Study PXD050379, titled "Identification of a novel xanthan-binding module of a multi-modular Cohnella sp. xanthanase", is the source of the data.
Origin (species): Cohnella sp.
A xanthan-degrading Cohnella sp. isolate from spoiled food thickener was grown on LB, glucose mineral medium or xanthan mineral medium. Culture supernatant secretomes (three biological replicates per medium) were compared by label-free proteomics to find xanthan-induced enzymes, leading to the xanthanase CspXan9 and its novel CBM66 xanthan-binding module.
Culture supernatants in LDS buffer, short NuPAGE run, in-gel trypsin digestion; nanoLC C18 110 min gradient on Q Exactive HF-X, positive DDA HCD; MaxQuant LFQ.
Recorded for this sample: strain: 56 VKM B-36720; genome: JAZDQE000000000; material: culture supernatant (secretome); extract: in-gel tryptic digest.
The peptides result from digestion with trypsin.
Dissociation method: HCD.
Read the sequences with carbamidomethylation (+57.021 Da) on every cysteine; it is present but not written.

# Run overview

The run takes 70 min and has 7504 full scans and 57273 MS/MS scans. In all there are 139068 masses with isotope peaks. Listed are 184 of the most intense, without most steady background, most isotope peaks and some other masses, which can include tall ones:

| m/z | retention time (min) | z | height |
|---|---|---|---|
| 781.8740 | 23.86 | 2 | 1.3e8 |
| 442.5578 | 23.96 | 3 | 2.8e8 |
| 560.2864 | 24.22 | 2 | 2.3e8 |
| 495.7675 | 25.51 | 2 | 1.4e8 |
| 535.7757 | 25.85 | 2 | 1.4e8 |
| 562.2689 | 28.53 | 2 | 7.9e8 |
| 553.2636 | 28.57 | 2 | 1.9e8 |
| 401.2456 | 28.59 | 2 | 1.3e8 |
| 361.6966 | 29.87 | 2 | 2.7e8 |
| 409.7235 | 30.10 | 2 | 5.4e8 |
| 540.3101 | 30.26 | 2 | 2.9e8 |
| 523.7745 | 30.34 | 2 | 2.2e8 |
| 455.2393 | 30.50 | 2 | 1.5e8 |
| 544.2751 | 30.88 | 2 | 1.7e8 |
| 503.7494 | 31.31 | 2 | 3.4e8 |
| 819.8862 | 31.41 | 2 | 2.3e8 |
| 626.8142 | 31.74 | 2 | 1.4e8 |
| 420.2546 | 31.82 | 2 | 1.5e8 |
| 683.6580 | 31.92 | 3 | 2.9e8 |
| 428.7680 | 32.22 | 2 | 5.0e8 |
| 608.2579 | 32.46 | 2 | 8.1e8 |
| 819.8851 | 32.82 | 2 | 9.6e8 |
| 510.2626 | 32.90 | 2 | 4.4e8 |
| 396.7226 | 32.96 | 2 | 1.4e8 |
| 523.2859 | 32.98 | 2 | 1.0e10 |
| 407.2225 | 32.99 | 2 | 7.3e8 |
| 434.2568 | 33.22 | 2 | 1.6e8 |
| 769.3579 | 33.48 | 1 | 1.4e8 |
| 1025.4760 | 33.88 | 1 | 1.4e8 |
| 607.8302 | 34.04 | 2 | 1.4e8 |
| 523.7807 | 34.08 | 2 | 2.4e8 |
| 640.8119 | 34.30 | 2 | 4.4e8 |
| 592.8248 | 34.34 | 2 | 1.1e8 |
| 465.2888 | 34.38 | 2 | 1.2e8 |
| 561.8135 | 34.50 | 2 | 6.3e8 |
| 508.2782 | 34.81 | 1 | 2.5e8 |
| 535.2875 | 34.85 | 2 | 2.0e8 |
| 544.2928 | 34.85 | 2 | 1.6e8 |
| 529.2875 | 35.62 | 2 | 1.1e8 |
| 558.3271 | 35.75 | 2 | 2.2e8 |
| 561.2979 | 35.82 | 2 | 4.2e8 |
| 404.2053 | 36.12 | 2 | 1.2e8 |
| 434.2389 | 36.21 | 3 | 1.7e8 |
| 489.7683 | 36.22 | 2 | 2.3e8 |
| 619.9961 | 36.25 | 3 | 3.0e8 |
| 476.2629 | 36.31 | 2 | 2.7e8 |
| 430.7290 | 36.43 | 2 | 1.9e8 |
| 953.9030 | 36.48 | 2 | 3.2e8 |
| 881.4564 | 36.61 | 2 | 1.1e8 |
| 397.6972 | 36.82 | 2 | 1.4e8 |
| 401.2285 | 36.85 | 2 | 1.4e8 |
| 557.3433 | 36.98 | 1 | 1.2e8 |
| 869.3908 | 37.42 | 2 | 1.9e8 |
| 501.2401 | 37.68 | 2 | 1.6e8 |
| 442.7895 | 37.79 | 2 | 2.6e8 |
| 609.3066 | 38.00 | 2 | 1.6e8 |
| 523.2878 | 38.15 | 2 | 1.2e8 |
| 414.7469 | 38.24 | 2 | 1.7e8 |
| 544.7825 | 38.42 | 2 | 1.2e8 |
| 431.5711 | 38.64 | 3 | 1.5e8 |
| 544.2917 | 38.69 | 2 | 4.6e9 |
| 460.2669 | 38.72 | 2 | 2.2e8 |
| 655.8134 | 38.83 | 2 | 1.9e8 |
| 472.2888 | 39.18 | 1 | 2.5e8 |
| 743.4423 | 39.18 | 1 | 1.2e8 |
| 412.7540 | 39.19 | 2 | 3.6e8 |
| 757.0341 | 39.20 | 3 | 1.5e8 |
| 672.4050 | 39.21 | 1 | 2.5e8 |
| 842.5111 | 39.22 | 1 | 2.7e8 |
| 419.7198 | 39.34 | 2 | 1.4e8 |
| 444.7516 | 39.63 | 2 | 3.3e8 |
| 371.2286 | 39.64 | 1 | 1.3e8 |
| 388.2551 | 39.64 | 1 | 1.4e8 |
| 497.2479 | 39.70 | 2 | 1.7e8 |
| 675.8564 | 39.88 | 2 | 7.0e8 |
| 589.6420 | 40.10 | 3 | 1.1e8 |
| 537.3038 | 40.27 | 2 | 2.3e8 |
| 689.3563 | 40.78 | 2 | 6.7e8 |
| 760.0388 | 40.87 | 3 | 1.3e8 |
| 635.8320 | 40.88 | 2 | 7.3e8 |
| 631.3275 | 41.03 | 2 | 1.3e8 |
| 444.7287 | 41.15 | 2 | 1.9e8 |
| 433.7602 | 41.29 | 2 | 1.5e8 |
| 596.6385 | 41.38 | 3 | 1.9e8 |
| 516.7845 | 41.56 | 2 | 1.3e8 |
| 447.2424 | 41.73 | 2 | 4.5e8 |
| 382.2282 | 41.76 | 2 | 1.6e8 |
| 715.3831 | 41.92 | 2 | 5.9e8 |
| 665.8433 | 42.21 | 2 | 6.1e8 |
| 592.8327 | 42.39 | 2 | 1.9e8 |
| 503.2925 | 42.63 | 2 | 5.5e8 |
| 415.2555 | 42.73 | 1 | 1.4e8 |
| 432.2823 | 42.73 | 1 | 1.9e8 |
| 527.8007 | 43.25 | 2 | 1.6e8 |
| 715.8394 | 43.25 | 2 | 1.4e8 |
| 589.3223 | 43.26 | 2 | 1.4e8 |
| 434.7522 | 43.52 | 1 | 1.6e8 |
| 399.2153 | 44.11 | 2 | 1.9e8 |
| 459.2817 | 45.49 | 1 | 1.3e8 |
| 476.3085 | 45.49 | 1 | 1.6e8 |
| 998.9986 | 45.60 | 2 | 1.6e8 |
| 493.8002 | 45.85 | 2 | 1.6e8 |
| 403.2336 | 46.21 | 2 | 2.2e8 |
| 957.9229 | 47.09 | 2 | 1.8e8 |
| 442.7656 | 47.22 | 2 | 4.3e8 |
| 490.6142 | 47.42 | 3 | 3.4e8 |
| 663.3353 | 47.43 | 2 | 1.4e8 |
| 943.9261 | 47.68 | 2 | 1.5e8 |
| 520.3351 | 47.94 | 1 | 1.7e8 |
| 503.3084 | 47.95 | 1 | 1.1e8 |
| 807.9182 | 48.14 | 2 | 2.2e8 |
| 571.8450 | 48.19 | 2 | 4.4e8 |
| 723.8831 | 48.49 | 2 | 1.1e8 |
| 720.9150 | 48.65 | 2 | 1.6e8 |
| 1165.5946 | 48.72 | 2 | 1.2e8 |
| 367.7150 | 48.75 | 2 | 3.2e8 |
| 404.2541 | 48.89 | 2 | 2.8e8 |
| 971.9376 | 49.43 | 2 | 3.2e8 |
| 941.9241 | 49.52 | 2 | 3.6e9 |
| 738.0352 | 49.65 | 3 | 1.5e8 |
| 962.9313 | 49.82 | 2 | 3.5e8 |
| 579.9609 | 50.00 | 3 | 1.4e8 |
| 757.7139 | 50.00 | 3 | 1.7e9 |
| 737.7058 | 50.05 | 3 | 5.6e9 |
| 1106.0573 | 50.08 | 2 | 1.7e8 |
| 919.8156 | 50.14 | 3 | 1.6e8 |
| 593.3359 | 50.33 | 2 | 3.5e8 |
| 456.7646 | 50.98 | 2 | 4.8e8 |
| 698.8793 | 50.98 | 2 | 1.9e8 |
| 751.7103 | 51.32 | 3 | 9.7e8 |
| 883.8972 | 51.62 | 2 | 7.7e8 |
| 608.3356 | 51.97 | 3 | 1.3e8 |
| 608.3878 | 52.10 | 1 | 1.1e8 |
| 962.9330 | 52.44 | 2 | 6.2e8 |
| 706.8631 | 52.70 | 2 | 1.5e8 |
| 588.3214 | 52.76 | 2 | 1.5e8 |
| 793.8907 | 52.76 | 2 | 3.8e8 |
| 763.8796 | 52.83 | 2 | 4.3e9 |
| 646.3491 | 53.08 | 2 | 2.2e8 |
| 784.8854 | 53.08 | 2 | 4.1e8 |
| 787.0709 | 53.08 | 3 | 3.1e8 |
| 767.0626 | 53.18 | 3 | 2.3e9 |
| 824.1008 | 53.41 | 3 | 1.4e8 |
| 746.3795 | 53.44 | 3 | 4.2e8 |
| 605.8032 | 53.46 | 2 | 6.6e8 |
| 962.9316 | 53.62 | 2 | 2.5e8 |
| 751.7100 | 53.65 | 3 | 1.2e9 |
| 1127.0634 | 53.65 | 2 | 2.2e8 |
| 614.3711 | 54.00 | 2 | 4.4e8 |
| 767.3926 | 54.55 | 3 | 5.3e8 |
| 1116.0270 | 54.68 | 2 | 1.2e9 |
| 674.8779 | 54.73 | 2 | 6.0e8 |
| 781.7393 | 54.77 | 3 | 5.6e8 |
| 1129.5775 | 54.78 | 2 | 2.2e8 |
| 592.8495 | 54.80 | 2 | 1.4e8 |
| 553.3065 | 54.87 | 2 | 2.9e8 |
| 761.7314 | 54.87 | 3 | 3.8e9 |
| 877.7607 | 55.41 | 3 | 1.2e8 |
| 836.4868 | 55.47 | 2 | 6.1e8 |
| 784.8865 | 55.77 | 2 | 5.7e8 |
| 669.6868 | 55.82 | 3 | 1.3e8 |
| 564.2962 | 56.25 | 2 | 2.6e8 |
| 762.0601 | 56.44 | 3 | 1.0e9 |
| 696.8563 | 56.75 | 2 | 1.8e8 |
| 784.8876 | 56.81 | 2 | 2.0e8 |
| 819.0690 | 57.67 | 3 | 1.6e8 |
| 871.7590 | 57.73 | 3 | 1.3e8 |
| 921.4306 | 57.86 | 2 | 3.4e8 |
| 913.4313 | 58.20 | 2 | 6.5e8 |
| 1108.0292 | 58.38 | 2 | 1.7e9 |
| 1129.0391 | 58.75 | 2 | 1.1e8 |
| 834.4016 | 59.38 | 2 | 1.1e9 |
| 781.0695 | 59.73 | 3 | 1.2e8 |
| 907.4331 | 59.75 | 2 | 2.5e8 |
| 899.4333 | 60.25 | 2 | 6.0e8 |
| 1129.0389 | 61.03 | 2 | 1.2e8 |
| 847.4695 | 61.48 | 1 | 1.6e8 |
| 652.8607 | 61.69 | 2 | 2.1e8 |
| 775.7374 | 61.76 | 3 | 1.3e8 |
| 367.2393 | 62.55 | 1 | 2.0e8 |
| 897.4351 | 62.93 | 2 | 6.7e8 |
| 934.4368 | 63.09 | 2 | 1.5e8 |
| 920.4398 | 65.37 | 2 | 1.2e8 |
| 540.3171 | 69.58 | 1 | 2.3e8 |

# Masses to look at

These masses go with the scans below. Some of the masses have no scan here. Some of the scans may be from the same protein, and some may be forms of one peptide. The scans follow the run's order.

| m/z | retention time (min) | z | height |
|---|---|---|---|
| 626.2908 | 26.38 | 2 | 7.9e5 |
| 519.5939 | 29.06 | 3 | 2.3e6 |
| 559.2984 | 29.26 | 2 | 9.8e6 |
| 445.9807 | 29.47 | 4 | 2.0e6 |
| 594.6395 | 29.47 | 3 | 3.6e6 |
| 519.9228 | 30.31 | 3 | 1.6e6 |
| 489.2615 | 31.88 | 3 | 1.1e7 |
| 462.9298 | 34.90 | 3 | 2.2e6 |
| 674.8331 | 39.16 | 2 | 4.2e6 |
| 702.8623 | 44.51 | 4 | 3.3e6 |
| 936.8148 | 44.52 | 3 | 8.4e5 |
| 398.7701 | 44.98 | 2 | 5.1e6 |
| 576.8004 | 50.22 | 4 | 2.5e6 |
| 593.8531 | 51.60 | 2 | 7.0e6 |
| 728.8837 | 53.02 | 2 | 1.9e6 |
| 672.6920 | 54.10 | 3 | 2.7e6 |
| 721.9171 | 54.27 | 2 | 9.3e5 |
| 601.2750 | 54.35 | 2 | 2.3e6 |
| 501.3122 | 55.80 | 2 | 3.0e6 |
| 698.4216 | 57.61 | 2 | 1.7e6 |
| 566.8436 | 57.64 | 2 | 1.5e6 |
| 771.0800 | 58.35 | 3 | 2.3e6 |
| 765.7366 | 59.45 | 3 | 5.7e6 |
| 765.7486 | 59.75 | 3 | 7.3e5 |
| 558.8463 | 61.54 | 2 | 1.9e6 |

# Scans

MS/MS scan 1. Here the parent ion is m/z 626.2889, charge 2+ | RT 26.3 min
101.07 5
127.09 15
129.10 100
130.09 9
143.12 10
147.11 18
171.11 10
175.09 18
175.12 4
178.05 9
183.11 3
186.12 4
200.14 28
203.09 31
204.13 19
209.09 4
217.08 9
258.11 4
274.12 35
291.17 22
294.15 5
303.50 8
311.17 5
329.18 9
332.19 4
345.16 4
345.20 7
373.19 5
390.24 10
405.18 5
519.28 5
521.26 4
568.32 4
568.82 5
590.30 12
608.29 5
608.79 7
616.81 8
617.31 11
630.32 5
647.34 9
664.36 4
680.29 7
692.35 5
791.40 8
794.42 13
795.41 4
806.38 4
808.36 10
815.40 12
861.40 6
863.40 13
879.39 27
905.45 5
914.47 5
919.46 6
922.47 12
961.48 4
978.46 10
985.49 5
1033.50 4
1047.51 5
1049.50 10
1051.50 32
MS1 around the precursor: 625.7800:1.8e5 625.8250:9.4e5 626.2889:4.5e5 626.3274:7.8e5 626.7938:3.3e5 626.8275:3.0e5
Fragment ions: y1 (147.11), y2 (294.15), y5 (680.29), y6 (808.36), y7 (879.39), y8 (978.46), y9 (1049.50), b2 (203.09), b3 (274.12), b4 (373.19), y1-H2O (129.10), y1-NH3 (130.09), y3-H2O (405.18), y7-CH4SO (815.40), a2 (175.09), a4 (345.20), imm. Q (101.07)
Interpretation: AMAVAQEQEM[Oxidation]K
Confidence in the match: 99%

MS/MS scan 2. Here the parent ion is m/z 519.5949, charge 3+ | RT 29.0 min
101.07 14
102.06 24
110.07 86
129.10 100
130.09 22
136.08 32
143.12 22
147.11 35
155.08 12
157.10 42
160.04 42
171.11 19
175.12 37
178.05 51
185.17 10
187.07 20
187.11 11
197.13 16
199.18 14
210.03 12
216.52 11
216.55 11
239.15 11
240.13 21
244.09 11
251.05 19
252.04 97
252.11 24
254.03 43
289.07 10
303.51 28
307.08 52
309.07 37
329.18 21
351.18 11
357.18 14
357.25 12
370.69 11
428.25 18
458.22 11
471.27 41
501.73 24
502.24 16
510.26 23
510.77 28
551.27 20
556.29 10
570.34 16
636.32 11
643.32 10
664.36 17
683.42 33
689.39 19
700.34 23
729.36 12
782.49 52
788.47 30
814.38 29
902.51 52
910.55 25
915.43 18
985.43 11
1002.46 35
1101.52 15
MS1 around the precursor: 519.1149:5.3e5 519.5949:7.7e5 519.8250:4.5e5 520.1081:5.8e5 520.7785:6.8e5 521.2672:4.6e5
Fragment ions: y1 (147.11), y5 (556.29), y6 (643.32), y7 (700.34), y8 (814.38), y9 (915.43), y9++ (458.22), y10 (1002.46), y10++ (501.73), y11 (1101.52), y11++ (551.27), y13++ (636.32), y15++ (729.36), b2 (157.10), y1-NH3 (130.09), y10-NH3 (985.43), a2 (129.10), internal-GEG (244.09), internal-GEGI (357.18), imm. E (102.06), imm. H (110.07)
Interpretation: VGEGIVSTNGSANSHK
Confidence in the match: 99%

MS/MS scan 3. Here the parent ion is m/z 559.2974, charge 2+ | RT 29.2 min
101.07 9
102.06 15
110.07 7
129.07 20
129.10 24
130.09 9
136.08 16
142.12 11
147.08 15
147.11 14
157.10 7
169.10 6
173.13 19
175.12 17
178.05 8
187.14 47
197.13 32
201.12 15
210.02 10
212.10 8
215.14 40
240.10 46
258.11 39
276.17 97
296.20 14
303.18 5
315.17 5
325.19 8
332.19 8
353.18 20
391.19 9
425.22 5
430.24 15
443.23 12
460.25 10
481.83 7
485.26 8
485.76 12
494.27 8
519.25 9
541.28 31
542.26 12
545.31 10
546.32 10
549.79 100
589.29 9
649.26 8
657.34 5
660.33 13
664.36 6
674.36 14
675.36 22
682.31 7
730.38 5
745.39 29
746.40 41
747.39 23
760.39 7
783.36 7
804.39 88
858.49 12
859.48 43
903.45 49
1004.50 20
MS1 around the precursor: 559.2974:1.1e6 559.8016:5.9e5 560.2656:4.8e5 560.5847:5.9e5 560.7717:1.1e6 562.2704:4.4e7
Fragment ions: y1 (147.11), y3 (332.19), y4 (460.25), y5 (589.29), y6 (660.33), y8 (804.39), y9 (903.45), y10 (1004.50), b2 (215.14), y1-H2O (129.10), y1-NH3 (130.09), y2-NH3 (201.12), y3-NH3 (315.17), y4-NH3 (443.23), b2-H2O (197.13), b3-H2O (296.20), a2 (187.14), imm. Q (101.07), imm. E (102.06)
Interpretation: ITVGSAEQNAK
Confidence in the match: 99%

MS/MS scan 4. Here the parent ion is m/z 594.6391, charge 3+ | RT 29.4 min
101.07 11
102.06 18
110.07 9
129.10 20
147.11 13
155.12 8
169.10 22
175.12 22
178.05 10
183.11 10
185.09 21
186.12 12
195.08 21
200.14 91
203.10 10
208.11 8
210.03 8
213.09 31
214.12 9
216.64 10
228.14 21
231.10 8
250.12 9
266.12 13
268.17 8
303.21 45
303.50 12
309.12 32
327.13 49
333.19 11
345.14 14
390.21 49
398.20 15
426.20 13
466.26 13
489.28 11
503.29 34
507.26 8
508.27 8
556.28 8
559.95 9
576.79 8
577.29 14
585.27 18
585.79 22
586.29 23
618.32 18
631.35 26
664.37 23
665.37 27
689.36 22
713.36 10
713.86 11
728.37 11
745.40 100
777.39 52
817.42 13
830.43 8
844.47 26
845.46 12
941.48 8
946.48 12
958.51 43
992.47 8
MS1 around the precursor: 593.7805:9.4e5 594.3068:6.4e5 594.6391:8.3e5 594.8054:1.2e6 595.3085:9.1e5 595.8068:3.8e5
Fragment ions: y1 (175.12), y2 (303.21), y4 (489.28), y5 (618.32), y6 (689.36), y7 (817.42), y8 (946.48), y12++ (713.36), y14++ (777.39), b2 (228.14), a2 (200.14), internal-GAH (266.12), imm. Q (101.07), imm. E (102.06), imm. H (110.07), y12++ 13C (713.86)
Interpretation: NIGAHLQTEQAEADKR selected as M+1
Confidence in the match: 99%

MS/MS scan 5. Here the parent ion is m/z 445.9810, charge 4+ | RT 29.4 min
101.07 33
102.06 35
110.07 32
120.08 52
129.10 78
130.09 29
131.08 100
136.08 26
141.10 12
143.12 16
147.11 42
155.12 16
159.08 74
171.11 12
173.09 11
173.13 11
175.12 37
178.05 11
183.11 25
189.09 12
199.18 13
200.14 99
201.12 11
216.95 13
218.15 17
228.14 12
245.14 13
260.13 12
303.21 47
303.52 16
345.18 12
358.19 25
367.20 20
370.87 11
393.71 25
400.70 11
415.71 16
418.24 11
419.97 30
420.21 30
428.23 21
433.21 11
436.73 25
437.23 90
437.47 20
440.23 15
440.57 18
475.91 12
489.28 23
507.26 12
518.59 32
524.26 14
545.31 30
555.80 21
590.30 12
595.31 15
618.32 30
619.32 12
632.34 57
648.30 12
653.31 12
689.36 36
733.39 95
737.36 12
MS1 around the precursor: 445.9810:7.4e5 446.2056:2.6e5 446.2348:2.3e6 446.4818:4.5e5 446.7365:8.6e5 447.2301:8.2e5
Fragment ions: y1 (175.12), y2 (303.21), y3 (418.24), y4 (489.28), y4++ (245.14), y5 (618.32), y6 (689.36), y6++ (345.18), y9++ (524.26), y12+++ (475.91), y14+++ (518.59), b2 (228.14), y7-NH3++ (400.70), a2 (200.14), imm. Q (101.07), imm. E (102.06), imm. H (110.07)
Interpretation: NIGAHLQTEQAEADKR
Confidence in the match: 99%

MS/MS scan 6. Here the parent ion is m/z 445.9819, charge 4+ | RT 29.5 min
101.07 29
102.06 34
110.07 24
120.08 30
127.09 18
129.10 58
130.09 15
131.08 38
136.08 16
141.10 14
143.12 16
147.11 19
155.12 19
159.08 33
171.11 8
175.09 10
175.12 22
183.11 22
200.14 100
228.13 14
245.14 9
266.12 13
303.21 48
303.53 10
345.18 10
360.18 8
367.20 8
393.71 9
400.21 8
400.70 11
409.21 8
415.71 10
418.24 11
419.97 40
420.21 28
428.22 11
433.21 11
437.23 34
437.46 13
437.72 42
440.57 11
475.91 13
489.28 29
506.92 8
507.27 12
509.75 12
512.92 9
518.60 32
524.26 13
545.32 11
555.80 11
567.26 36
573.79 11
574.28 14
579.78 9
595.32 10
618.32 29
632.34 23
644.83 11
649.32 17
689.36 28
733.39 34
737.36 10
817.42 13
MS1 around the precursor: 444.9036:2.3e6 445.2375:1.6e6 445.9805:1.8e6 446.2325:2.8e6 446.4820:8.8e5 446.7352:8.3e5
Same precursor as scan 5 and at about the same time. Shared peaks include scan 5's y4, y4++, y5, y6, y6++, y9++, y12+++ and y14+++.
Fragment ions: y1 (175.12), y2 (303.21), y3 (418.24), y4 (489.28), y4++ (245.14), y5 (618.32), y6 (689.36), y6++ (345.18), y7 (817.42), y7++ (409.21), y9++ (524.26), y11++ (644.83), y12+++ (475.91), y14+++ (518.60), b2 (228.13), y7-H2O++ (400.21), y7-NH3++ (400.70), y10-NH3++ (579.78), a2 (200.14), internal-GAH (266.12), imm. Q (101.07), imm. E (102.06), imm. H (110.07)
Interpretation: NIGAHLQTEQAEADKR
Confidence in the match: 99%

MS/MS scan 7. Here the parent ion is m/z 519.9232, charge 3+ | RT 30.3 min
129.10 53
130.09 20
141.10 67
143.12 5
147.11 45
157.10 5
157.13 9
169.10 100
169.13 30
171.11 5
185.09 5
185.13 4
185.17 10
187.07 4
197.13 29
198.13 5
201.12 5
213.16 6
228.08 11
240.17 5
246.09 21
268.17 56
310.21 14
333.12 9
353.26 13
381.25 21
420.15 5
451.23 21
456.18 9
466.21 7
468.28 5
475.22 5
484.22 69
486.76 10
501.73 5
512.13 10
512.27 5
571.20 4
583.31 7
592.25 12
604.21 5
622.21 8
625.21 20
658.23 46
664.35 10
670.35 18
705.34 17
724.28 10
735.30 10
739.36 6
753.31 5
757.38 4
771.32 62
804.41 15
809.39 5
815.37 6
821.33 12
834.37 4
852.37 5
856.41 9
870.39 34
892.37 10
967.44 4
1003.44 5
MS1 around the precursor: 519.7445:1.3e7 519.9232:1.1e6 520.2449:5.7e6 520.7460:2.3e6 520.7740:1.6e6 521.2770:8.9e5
Fragment ions: y1 (147.11), y8 (815.37), y10 (1003.44), b2 (157.10), y1-NH3 (130.09), a2 (129.10)
Interpretation: VGEGIVSTN[Deamidated]GSANSHK
Confidence in the match: 30%
Other candidates: VGEGIVSTNGSAN[Deamidated]SHK (confidence 5%)
These differ only in where the modification sits.

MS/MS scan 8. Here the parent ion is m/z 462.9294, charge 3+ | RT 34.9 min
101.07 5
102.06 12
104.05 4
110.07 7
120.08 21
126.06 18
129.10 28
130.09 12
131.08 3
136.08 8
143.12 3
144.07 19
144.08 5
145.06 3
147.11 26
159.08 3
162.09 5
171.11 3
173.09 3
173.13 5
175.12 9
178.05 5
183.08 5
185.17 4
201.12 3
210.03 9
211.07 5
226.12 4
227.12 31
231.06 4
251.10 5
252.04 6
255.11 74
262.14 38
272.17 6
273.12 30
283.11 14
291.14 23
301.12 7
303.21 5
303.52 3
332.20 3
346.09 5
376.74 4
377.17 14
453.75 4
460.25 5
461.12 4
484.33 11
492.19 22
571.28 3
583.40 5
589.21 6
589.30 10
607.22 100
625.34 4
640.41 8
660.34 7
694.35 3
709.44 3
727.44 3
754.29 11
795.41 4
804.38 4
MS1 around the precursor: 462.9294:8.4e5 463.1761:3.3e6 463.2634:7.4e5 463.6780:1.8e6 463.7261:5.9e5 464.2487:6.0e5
Compared with scan 3, the neutral mass is about 269.19 Da heavier. Shared peaks include that scan's y1, y3, y4, y5, y6 and y8. Moved by the same mass: that scan's b2 to 484.33 (b4 here).
Fragment ions: y1 (147.11), y3 (332.20), y4 (460.25), y5 (589.30), y6 (660.34), y8 (804.38), b4 (484.33), b5 (583.40), b6 (640.41), b7 (727.44), y1-H2O (129.10), y1-NH3 (130.09), y2-NH3 (201.12), y5-H2O (571.28), b7-H2O (709.44), imm. Q (101.07), imm. E (102.06)
Interpretation: IRITVGSAEQNAK
Confidence in the match: 90%

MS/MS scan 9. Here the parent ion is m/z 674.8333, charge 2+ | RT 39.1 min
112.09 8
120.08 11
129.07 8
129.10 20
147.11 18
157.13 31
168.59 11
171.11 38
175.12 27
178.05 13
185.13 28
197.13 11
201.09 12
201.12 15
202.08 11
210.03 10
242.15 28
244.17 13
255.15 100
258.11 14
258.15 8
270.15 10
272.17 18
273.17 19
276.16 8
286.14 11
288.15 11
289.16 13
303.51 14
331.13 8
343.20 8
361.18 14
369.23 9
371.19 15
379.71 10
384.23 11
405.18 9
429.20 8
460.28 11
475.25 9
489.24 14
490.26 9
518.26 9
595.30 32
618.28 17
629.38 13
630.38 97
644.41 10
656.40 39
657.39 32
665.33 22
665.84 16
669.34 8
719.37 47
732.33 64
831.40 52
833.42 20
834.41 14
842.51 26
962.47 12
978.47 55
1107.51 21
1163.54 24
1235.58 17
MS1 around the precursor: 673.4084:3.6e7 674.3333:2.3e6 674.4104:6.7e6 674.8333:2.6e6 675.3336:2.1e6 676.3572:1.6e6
Fragment ions: y1 (147.11), y2 (244.17), y5 (475.25), y7 (719.37), y8 (833.42), y9 (962.47), y11 (1163.54), b2 (185.13), y1-H2O (129.10), a2 (157.13), parent-H2O++ (665.33), imm. F (120.08)
Interpretation: LASNENPFGSSPK selected as M+1
Confidence in the match: 99%

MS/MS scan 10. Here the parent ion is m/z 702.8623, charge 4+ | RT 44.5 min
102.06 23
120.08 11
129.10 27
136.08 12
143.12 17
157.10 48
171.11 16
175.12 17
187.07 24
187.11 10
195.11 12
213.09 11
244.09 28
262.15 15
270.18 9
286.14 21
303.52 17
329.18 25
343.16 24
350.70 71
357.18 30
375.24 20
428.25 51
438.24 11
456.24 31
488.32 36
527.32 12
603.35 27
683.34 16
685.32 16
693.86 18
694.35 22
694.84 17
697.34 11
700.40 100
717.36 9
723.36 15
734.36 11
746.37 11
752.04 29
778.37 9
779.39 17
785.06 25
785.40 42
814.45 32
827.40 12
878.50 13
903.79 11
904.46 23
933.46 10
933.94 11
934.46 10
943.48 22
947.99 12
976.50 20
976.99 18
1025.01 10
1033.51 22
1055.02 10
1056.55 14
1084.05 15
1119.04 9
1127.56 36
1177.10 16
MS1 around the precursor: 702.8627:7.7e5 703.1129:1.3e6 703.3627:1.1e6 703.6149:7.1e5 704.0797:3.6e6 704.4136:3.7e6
Relative to scan 2, the neutral mass is about 1251.66 Da heavier. Recurring here: scan 2's b2. Moved by the same mass, divided by the ion's charge: that scan's y9++ to 1084.05 (y20++ here), y10++ to 1127.56 (y21++ here), y11++ to 1177.10 (y22++ here).
Fragment ions: y1 (175.12), y2 (262.15), y3 (375.24), y4 (488.32), y5 (603.35), y6 (700.40), y6++ (350.70), y7 (814.45), y8 (943.48), y16++ (904.46), y17++ (947.99), y18++ (976.50), y19++ (1033.51), y20++ (1084.05), y21++ (1127.56), y21+++ (752.04), y22++ (1177.10), y22+++ (785.06), y26+++ (903.79), b2 (157.10), b3 (286.14), b4 (343.16), b5 (456.24), b17++ (827.40), b19++ (933.46), b21++ (1055.02), y19-NH3++ (1025.01), y21-NH3++ (1119.04), b5-H2O (438.24), a2 (129.10), a5 (428.25), internal-GI-CO (143.12), internal-GI (171.11), internal-GE (187.07), internal-VS (187.11), internal-PD (213.09), internal-EN (244.09), internal-GIV (270.18), internal-LEN (357.18), imm. E (102.06), y22+++ 13C (785.40)
Interpretation: VGEGIVSTNGSANSHKDVLENPDLISR
Confidence in the match: 99%

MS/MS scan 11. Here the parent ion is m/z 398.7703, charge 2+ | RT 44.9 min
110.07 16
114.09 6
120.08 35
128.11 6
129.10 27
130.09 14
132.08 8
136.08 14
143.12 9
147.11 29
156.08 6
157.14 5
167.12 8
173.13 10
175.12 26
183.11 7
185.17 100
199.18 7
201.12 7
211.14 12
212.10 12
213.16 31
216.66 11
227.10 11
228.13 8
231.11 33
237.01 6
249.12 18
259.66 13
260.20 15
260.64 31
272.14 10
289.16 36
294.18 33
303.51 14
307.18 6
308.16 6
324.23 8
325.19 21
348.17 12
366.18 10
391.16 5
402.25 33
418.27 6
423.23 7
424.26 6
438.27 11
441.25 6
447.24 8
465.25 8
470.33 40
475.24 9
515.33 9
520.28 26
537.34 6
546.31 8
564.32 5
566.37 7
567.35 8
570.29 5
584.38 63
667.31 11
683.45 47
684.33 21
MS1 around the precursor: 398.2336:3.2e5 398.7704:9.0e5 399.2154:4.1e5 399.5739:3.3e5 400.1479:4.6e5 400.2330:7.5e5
Fragment ions: y1 (147.11), y2 (260.20), y4 (470.33), y5 (584.38), y6 (683.45), b2 (213.16), b4 (424.26), b5 (537.34), y1-H2O (129.10), y1-NH3 (130.09), y5-NH3 (567.35), a2 (185.17), internal-PLI (324.23), internal-NPL (325.19), internal-NPLI (438.27)
Interpretation: IVNPLIK
Confidence in the match: 99%

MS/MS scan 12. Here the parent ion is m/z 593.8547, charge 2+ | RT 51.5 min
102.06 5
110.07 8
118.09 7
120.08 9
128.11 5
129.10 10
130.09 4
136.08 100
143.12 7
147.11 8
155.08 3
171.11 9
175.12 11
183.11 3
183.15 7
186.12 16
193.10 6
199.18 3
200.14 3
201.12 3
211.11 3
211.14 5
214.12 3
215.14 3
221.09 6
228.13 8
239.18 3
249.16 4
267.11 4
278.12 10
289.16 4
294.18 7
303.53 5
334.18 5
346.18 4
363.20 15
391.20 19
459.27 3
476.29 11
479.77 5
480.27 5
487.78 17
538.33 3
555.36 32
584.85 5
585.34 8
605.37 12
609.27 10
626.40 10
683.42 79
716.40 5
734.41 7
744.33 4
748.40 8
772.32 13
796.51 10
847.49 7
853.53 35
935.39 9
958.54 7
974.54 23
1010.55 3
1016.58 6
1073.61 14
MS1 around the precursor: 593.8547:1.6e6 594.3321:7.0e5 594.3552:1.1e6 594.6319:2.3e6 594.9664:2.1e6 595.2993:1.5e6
Fragment ions: y1 (175.12), y5 (555.36), y6 (626.40), y7 (683.42), y8 (796.51), y9 (853.53), y10 (1016.58), y11 (1073.61), b2 (171.11), b3 (334.18), b4 (391.20), y5-NH3 (538.33), a2 (143.12), a4 (363.20), parent-H2O++ (584.85), parent-NH3++ (585.34), internal-PG (155.08), internal-GY-CO (193.10), internal-GY (221.09), internal-GIG (228.13), internal-GYG (278.12), imm. Y (136.08)
Interpretation: IGYGIGAPGLIR
Confidence in the match: 99%

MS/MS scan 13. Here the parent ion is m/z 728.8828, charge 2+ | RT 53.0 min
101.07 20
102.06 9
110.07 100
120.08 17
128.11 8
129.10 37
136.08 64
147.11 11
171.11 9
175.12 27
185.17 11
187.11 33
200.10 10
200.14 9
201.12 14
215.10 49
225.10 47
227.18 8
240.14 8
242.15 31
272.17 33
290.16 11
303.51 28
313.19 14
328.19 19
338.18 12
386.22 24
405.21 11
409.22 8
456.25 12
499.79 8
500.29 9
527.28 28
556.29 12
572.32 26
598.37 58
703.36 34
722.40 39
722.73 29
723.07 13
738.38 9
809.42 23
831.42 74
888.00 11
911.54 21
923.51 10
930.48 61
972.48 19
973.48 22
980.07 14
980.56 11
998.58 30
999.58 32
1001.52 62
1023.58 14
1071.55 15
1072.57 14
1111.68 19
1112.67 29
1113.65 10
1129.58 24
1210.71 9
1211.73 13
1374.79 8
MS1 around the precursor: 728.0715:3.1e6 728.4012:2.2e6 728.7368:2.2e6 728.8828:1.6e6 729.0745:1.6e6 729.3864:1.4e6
Fragment ions: y1 (175.12), y2 (272.17), y3 (386.22), y5 (572.32), y6 (703.36), y7 (831.42), y8 (930.48), y9 (1001.52), y10 (1129.58), b2 (215.10), b3 (328.19), b4 (456.25), b5 (527.28), b9 (972.48), b10 (1071.55), y10-H2O++ (556.29), a2 (187.11), internal-LQA (313.19), imm. Q (101.07), b9 13C (973.48)
Interpretation: DVLQAVQMSVNPR
Confidence in the match: 99%

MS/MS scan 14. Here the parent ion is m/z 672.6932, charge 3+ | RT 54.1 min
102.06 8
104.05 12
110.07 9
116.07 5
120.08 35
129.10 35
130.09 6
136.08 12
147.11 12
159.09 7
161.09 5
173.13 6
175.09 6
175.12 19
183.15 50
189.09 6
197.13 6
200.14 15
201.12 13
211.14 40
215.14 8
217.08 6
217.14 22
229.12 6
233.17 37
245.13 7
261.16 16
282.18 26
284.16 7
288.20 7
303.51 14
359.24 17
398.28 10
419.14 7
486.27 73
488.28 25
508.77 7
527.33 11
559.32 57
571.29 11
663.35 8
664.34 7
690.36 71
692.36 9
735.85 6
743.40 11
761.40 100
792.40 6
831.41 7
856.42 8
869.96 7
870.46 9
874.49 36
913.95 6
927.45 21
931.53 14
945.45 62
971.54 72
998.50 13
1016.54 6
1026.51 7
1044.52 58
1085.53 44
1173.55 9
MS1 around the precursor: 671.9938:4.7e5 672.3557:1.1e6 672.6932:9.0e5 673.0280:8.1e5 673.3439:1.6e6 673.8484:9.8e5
Fragment ions: y1 (175.12), y2 (288.20), y3 (359.24), y4 (488.28), y5 (559.32), y6 (690.36), y7 (761.40), y8 (874.49), y9 (971.54), y9++ (486.27), b2 (200.14), b4 (398.28), b5 (527.33), b7 (743.40), b9 (945.45), b10 (1044.52), b11++ (571.29), b13++ (663.35), y13-H2O++ (692.36), b3-NH3 (282.18), b9-H2O (927.45), b10-H2O (1026.51), internal-PL-CO (183.15), internal-ES-CO (189.09), internal-VP (197.13), internal-VE-CO (201.12), internal-PL (211.14), internal-ES (217.08), internal-VE (229.12), internal-SESD (419.14), imm. E (102.06), imm. M (104.05)
Interpretation: AKVVESESDVPLAMAEALR selected as M+1
Confidence in the match: 99%

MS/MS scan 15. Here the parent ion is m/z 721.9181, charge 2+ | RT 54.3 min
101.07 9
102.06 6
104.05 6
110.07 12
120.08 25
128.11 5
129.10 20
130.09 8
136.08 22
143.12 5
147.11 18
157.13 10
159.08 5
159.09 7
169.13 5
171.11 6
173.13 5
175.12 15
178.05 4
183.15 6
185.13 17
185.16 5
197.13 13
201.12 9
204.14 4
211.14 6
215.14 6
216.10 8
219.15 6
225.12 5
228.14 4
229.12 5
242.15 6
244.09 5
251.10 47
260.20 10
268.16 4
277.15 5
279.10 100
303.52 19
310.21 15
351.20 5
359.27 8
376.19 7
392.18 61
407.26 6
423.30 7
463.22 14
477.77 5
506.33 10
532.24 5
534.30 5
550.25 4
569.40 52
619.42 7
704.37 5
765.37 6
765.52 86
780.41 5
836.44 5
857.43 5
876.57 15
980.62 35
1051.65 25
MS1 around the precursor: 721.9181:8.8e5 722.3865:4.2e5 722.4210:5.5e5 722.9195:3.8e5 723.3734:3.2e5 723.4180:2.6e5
Fragment ions: y1 (147.11), y2 (260.20), y3 (359.27), y5 (569.40), y7 (765.52), y9 (980.62), y10 (1051.65), b2 (279.10), b3 (392.18), b4 (463.22), b5 (550.25), y1-H2O (129.10), y1-NH3 (130.09), b5-H2O (532.24), a2 (251.10), internal-LA-CO (157.13), internal-AS (159.08), internal-PV-CO (169.13), internal-PI-CO (183.15), internal-LA (185.13), internal-PV (197.13), internal-PI (211.14), internal-SQ (216.10), internal-YL (277.15), internal-VPI (310.21), internal-PVPI (407.26), internal-PIVI (423.30), internal-PVPIV (506.33), internal-PVPIVI (619.42), imm. Q (101.07), imm. Y (136.08)
Interpretation: DYLASQPVPIVIK
Confidence in the match: 99%

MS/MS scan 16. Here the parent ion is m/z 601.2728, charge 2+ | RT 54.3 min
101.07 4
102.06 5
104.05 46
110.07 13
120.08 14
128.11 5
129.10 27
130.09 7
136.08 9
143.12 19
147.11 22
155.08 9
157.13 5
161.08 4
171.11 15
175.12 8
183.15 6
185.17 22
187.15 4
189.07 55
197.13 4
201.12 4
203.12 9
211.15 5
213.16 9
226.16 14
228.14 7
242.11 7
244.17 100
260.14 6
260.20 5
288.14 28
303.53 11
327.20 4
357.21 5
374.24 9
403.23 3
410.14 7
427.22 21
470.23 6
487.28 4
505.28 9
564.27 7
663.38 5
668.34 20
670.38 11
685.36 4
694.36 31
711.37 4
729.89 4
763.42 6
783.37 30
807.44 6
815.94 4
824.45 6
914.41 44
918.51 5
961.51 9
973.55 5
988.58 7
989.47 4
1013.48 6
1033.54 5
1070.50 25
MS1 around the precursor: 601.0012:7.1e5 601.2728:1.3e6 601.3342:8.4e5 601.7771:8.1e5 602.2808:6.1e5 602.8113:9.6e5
Fragment ions: y1 (147.11), y2 (260.20), y3 (374.24), y4 (505.28), y5 (668.34), y6 (783.37), y7 (914.41), y8 (1013.48), y9 (1070.50), b2 (189.07), b3 (288.14), y1-H2O (129.10), y1-NH3 (130.09), y3-NH3 (357.21), a2 (161.08), a3 (260.14), internal-NL (228.14), internal-MDY (410.14), imm. M (104.05), imm. Y (136.08)
Interpretation: MGVMDYMNLK
Confidence in the match: 90%

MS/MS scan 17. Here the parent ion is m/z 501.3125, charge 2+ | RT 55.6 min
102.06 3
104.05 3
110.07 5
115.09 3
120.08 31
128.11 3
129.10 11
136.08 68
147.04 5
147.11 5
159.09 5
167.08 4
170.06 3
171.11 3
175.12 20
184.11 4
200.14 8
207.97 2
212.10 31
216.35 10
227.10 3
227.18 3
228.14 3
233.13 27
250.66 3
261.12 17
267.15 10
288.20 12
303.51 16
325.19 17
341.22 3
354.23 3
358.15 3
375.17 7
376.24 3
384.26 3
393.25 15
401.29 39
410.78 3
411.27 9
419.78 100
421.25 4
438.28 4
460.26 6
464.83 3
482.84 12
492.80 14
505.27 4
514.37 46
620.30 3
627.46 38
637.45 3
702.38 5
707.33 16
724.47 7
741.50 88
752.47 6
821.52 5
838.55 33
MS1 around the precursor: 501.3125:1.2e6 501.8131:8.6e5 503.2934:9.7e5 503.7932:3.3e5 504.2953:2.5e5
Fragment ions: y1 (175.12), y2 (288.20), y3 (401.29), y4 (514.37), y5 (627.46), y6 (741.50), y7 (838.55), y7++ (419.78), b2 (261.12), b3 (375.17), y3-NH3 (384.26), y6-NH3 (724.47), y7-NH3 (821.52), y7-NH3++ (411.27), a2 (233.13), parent-NH3++ (492.80), internal-PN-CO (184.11), internal-NL-CO (200.14), internal-PN (212.10), internal-LI (227.18), internal-NL (228.14), internal-PNL (325.19), internal-NLI (341.22), internal-PNLI (438.28), imm. Y (136.08)
Interpretation: YPNLILLR
Confidence in the match: 99%

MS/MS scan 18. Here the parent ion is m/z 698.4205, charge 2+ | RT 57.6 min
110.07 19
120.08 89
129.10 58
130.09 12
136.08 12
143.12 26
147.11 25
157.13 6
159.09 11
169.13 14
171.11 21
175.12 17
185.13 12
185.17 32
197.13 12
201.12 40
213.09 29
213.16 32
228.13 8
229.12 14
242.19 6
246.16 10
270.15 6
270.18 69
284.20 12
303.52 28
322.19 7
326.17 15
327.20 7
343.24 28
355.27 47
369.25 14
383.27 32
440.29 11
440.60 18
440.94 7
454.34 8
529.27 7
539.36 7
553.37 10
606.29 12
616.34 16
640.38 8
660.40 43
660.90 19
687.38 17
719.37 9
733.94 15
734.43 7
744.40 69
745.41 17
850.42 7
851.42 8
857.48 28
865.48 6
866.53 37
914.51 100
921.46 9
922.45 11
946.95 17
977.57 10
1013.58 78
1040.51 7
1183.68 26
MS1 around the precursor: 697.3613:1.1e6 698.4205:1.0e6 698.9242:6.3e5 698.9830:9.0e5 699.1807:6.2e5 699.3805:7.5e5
Fragment ions: y1 (175.12), y2 (246.16), y6 (616.34), y7 (687.38), y8 (744.40), y9 (857.48), y10 (914.51), y11 (1013.58), y13 (1183.68), b2 (213.16), b3 (270.18), b4 (383.27), b6 (539.36), a2 (185.17), a3 (242.19), a4 (355.27), internal-GLG (228.13), internal-LGI (284.20), internal-GIVG (327.20)
Interpretation: VLGIVGLGAGIAEAR
Confidence in the match: 99%

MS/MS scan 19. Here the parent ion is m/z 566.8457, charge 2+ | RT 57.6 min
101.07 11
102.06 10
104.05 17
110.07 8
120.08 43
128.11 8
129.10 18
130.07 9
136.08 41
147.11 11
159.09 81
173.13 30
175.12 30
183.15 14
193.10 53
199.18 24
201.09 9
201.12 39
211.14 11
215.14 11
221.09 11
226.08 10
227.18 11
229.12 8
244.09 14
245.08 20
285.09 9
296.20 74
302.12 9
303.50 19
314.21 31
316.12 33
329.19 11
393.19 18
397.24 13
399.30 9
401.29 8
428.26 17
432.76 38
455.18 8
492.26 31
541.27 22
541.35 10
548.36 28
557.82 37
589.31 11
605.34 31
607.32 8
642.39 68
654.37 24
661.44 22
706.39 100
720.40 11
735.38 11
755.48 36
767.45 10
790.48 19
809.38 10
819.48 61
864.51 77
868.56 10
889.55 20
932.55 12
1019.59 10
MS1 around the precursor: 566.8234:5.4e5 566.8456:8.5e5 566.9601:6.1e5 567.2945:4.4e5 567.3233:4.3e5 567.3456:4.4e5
Fragment ions: y1 (175.12), y3 (393.19), y4 (492.26), y5 (605.34), y6 (706.39), y7 (819.48), y9 (1019.59), b2 (201.12), b3 (314.21), y3-CH4SO (329.19), y4-CH4SO (428.26), y6-CH4SO (642.39), y7-CH4SO (755.48), y8-CH4SO (868.56), b3-H2O (296.20), a2 (173.13), imm. M (104.05)
Interpretation: ISIITLVAM[Oxidation]R
Confidence in the match: 99%

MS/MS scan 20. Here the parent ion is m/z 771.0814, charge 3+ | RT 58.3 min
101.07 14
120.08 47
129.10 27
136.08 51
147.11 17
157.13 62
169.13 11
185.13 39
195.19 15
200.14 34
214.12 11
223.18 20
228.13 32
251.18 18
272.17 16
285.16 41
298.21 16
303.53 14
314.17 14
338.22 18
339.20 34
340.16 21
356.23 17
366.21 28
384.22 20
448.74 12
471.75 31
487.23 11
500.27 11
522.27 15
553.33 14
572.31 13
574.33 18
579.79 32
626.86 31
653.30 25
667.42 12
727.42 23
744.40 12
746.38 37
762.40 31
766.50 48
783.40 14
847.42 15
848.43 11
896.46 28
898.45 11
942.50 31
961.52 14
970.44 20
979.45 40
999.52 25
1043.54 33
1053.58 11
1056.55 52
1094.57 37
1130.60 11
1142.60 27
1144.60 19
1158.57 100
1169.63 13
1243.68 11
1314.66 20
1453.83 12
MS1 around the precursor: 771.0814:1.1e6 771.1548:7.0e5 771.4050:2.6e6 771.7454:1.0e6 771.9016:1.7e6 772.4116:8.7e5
Fragment ions: y2 (272.17), y5 (572.31), y7 (847.42), b3 (214.12), b11 (1053.58), y9-H2O (999.52), y9-H2O++ (500.27), imm. Q (101.07)
Interpretation: AAAIDLAGRDVLQAVQM[Oxidation]SVNPR
Confidence in the match: 60%

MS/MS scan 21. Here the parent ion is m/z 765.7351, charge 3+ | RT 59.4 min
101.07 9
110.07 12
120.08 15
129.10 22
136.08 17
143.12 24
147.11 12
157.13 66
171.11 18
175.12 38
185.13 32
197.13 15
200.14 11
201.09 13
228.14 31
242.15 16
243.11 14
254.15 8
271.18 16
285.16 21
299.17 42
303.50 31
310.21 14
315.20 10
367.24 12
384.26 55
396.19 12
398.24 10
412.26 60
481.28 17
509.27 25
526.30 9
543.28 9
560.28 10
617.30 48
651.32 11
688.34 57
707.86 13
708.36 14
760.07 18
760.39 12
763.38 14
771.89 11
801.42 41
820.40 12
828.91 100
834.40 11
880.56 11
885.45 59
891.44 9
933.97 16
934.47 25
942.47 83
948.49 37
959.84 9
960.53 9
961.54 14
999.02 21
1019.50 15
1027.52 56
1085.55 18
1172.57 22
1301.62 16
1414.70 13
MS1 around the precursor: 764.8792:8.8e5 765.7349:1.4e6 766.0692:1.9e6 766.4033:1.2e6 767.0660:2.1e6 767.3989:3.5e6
Fragment ions: y1 (175.12), y5 (560.28), y6 (617.30), y7 (688.34), y8 (801.42), y9 (948.49), y10 (1085.55), y10++ (543.28), y11 (1172.57), y12 (1301.62), y12++ (651.32), y13 (1414.70), y13++ (707.86), y14++ (771.89), y15++ (828.91), y16++ (885.45), y17++ (942.47), y18++ (999.02), y19++ (1027.52), b3 (242.15), b4 (299.17), b5 (412.26), b6 (526.30), y14-NH3++ (763.38), y15-NH3++ (820.40), b6-NH3 (509.27), a2 (101.07), a4 (271.18), a5 (384.26), internal-GL-CO (143.12), internal-LA-CO (157.13), internal-GL (171.11), internal-LA (185.13), internal-LN-CO (200.14), internal-LN (228.14), internal-NQ (243.11), internal-GLN (285.16), internal-LGLN (398.24), imm. H (110.07), imm. F (120.08), y13++ 13C (708.36)
Interpretation: AGLGLNINQLESHFLAGGNVDR
Confidence in the match: 99%

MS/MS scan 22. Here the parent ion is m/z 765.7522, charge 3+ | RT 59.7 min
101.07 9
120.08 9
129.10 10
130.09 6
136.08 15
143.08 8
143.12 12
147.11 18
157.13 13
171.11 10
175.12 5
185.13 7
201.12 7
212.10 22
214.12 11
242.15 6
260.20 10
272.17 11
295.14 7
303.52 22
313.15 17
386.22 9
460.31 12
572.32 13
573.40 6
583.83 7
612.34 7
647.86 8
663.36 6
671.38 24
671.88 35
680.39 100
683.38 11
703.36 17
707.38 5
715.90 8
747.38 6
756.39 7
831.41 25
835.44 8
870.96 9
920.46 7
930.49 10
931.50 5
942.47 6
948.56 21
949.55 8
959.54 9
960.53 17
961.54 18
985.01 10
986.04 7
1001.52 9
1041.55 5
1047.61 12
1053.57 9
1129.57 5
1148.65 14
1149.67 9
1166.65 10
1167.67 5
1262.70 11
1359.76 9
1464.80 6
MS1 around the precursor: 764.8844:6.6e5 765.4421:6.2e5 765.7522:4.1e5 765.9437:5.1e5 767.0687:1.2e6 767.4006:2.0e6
Relative to scan 13, this peptide measures about 838.48 Da heavier. Recurring here: scan 13's y2, y3, y5, y6, y7, y8, y9 and y10. Moved by the same mass: that scan's b2 to 1053.57 (b11 here), b3 to 1166.65 (b12 here).
Fragment ions: y1 (175.12), y2 (272.17), y3 (386.22), y5 (572.32), y6 (703.36), y7 (831.41), y8 (930.49), y9 (1001.52), y10 (1129.57), y15++ (835.44), y16++ (870.96), y18++ (985.01), y19++ (1041.55), b2 (143.08), b3 (214.12), b8 (683.38), b11 (1053.57), b12 (1166.65), b12++ (583.83), b13++ (647.86), b15 (1464.80), b12-H2O (1148.65), internal-LAG (242.15), imm. Q (101.07)
Interpretation: AAAIDLAGRDVLQAVQMSVNPR
Confidence in the match: 99%

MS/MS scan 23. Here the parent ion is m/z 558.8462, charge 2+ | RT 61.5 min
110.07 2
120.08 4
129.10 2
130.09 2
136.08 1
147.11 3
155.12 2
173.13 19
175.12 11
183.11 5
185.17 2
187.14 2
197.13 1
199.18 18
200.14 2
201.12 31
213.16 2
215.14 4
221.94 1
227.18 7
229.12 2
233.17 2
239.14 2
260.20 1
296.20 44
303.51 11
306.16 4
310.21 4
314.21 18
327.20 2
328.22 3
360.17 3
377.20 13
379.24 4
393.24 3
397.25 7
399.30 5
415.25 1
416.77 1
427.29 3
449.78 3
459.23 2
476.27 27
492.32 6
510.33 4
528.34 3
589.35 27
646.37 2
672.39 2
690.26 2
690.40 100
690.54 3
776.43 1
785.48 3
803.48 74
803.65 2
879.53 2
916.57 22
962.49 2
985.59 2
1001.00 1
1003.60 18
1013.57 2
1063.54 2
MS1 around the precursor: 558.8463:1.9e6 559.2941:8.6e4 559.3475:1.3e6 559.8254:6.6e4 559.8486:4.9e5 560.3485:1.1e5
Compared with scan 19, the neutral mass is about 16.00 Da lighter. Shared peaks include that scan's b2, b3 and y1. Shifted by that mass: that scan's y3 to 377.20, y4 to 476.27, y5 to 589.35, y6 to 690.40, y7 to 803.48.
Fragment ions: y1 (175.12), y2 (306.16), y3 (377.20), y4 (476.27), y5 (589.35), y6 (690.40), y7 (803.48), y8 (916.57), y9 (1003.60), b2 (201.12), b3 (314.21), b4 (427.29), b5 (528.34), y3-NH3 (360.17), y6-H2O (672.39), y7-H2O (785.48), y7-H2O++ (393.24), y8-H2O++ (449.78), y9-H2O (985.59), b2-H2O (183.11), b3-H2O (296.20), b5-H2O (510.33), a2 (173.13), a4 (399.30), internal-LV-CO (185.17), internal-IT-CO (187.14), internal-IT-H2O (197.13), internal-II-CO (199.18), internal-LV (213.16), internal-IT (215.14), internal-II (227.18), internal-IIT-H2O (310.21), internal-IIT (328.22)
Interpretation: ISIITLVAMR
Confidence in the match: 99%

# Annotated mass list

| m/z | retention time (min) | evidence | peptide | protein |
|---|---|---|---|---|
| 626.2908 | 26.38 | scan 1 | AMAVAQEQEM[Oxidation]K | floA |
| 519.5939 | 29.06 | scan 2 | VGEGIVSTNGSANSHK | floA |
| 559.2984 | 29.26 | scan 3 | ITVGSAEQNAK | hisC |
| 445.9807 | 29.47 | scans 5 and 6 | NIGAHLQTEQAEADKR | floA |
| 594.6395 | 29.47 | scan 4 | NIGAHLQTEQAEADKR selected as M+1 | floA |
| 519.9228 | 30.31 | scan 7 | VGEGIVSTN[Deamidated]GSANSHK (only a guess) | floA, if the peptide is right |
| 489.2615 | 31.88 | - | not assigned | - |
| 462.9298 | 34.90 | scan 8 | IRITVGSAEQNAK | hisC |
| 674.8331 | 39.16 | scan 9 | LASNENPFGSSPK selected as M+1 | hisC |
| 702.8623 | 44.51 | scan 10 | VGEGIVSTNGSANSHKDVLENPDLISR | floA |
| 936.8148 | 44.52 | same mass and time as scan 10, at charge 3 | VGEGIVSTNGSANSHKDVLENPDLISR | floA |
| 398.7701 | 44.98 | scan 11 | IVNPLIK | a variant or close relative of floA |
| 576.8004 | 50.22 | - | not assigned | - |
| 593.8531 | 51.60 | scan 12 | IGYGIGAPGLIR | hisC |
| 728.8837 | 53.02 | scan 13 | DVLQAVQMSVNPR | floA |
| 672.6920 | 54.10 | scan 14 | AKVVESESDVPLAMAEALR selected as M+1 | floA |
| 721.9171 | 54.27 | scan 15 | DYLASQPVPIVIK | purD |
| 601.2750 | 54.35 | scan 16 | MGVMDYMNLK | floA |
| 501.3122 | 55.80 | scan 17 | YPNLILLR | hisC |
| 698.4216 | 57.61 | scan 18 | VLGIVGLGAGIAEAR | purD |
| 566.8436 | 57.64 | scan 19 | ISIITLVAM[Oxidation]R | floA |
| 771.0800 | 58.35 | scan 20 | AAAIDLAGRDVLQAVQM[Oxidation]SVNPR (uncertain) | floA, if the peptide is right |
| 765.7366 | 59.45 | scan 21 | AGLGLNINQLESHFLAGGNVDR | floA |
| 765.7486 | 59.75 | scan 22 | AAAIDLAGRDVLQAVQMSVNPR | floA |
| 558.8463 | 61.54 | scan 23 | ISIITLVAMR | floA |

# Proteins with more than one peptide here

- Scans 1, 2, 4, 5, 6, 10, 11, 13, 14, 16, 19, 21, 22 and 23: 11 peptides of Flotillin-like protein FloA (floA, A0ABT6TIG2, Cohnella hashimotonis) or of its close relatives. Scans 7 and 20 may belong here too.
- Scans 3, 8, 9, 12 and 17: 5 peptides of Histidinol-phosphate aminotransferase (hisC, A0ABT6TF97, Cohnella hashimotonis). These scans cover residues 34-46, 211-218, 231-242 and 337-349 of its 365 residues.
- Scans 15 and 18: 2 peptides of Phosphoribosylamine--glycine ligase (purD, A0ABT6TQI4, Cohnella hashimotonis). These scans cover residues 131-143 and 378-392 of its 419 residues.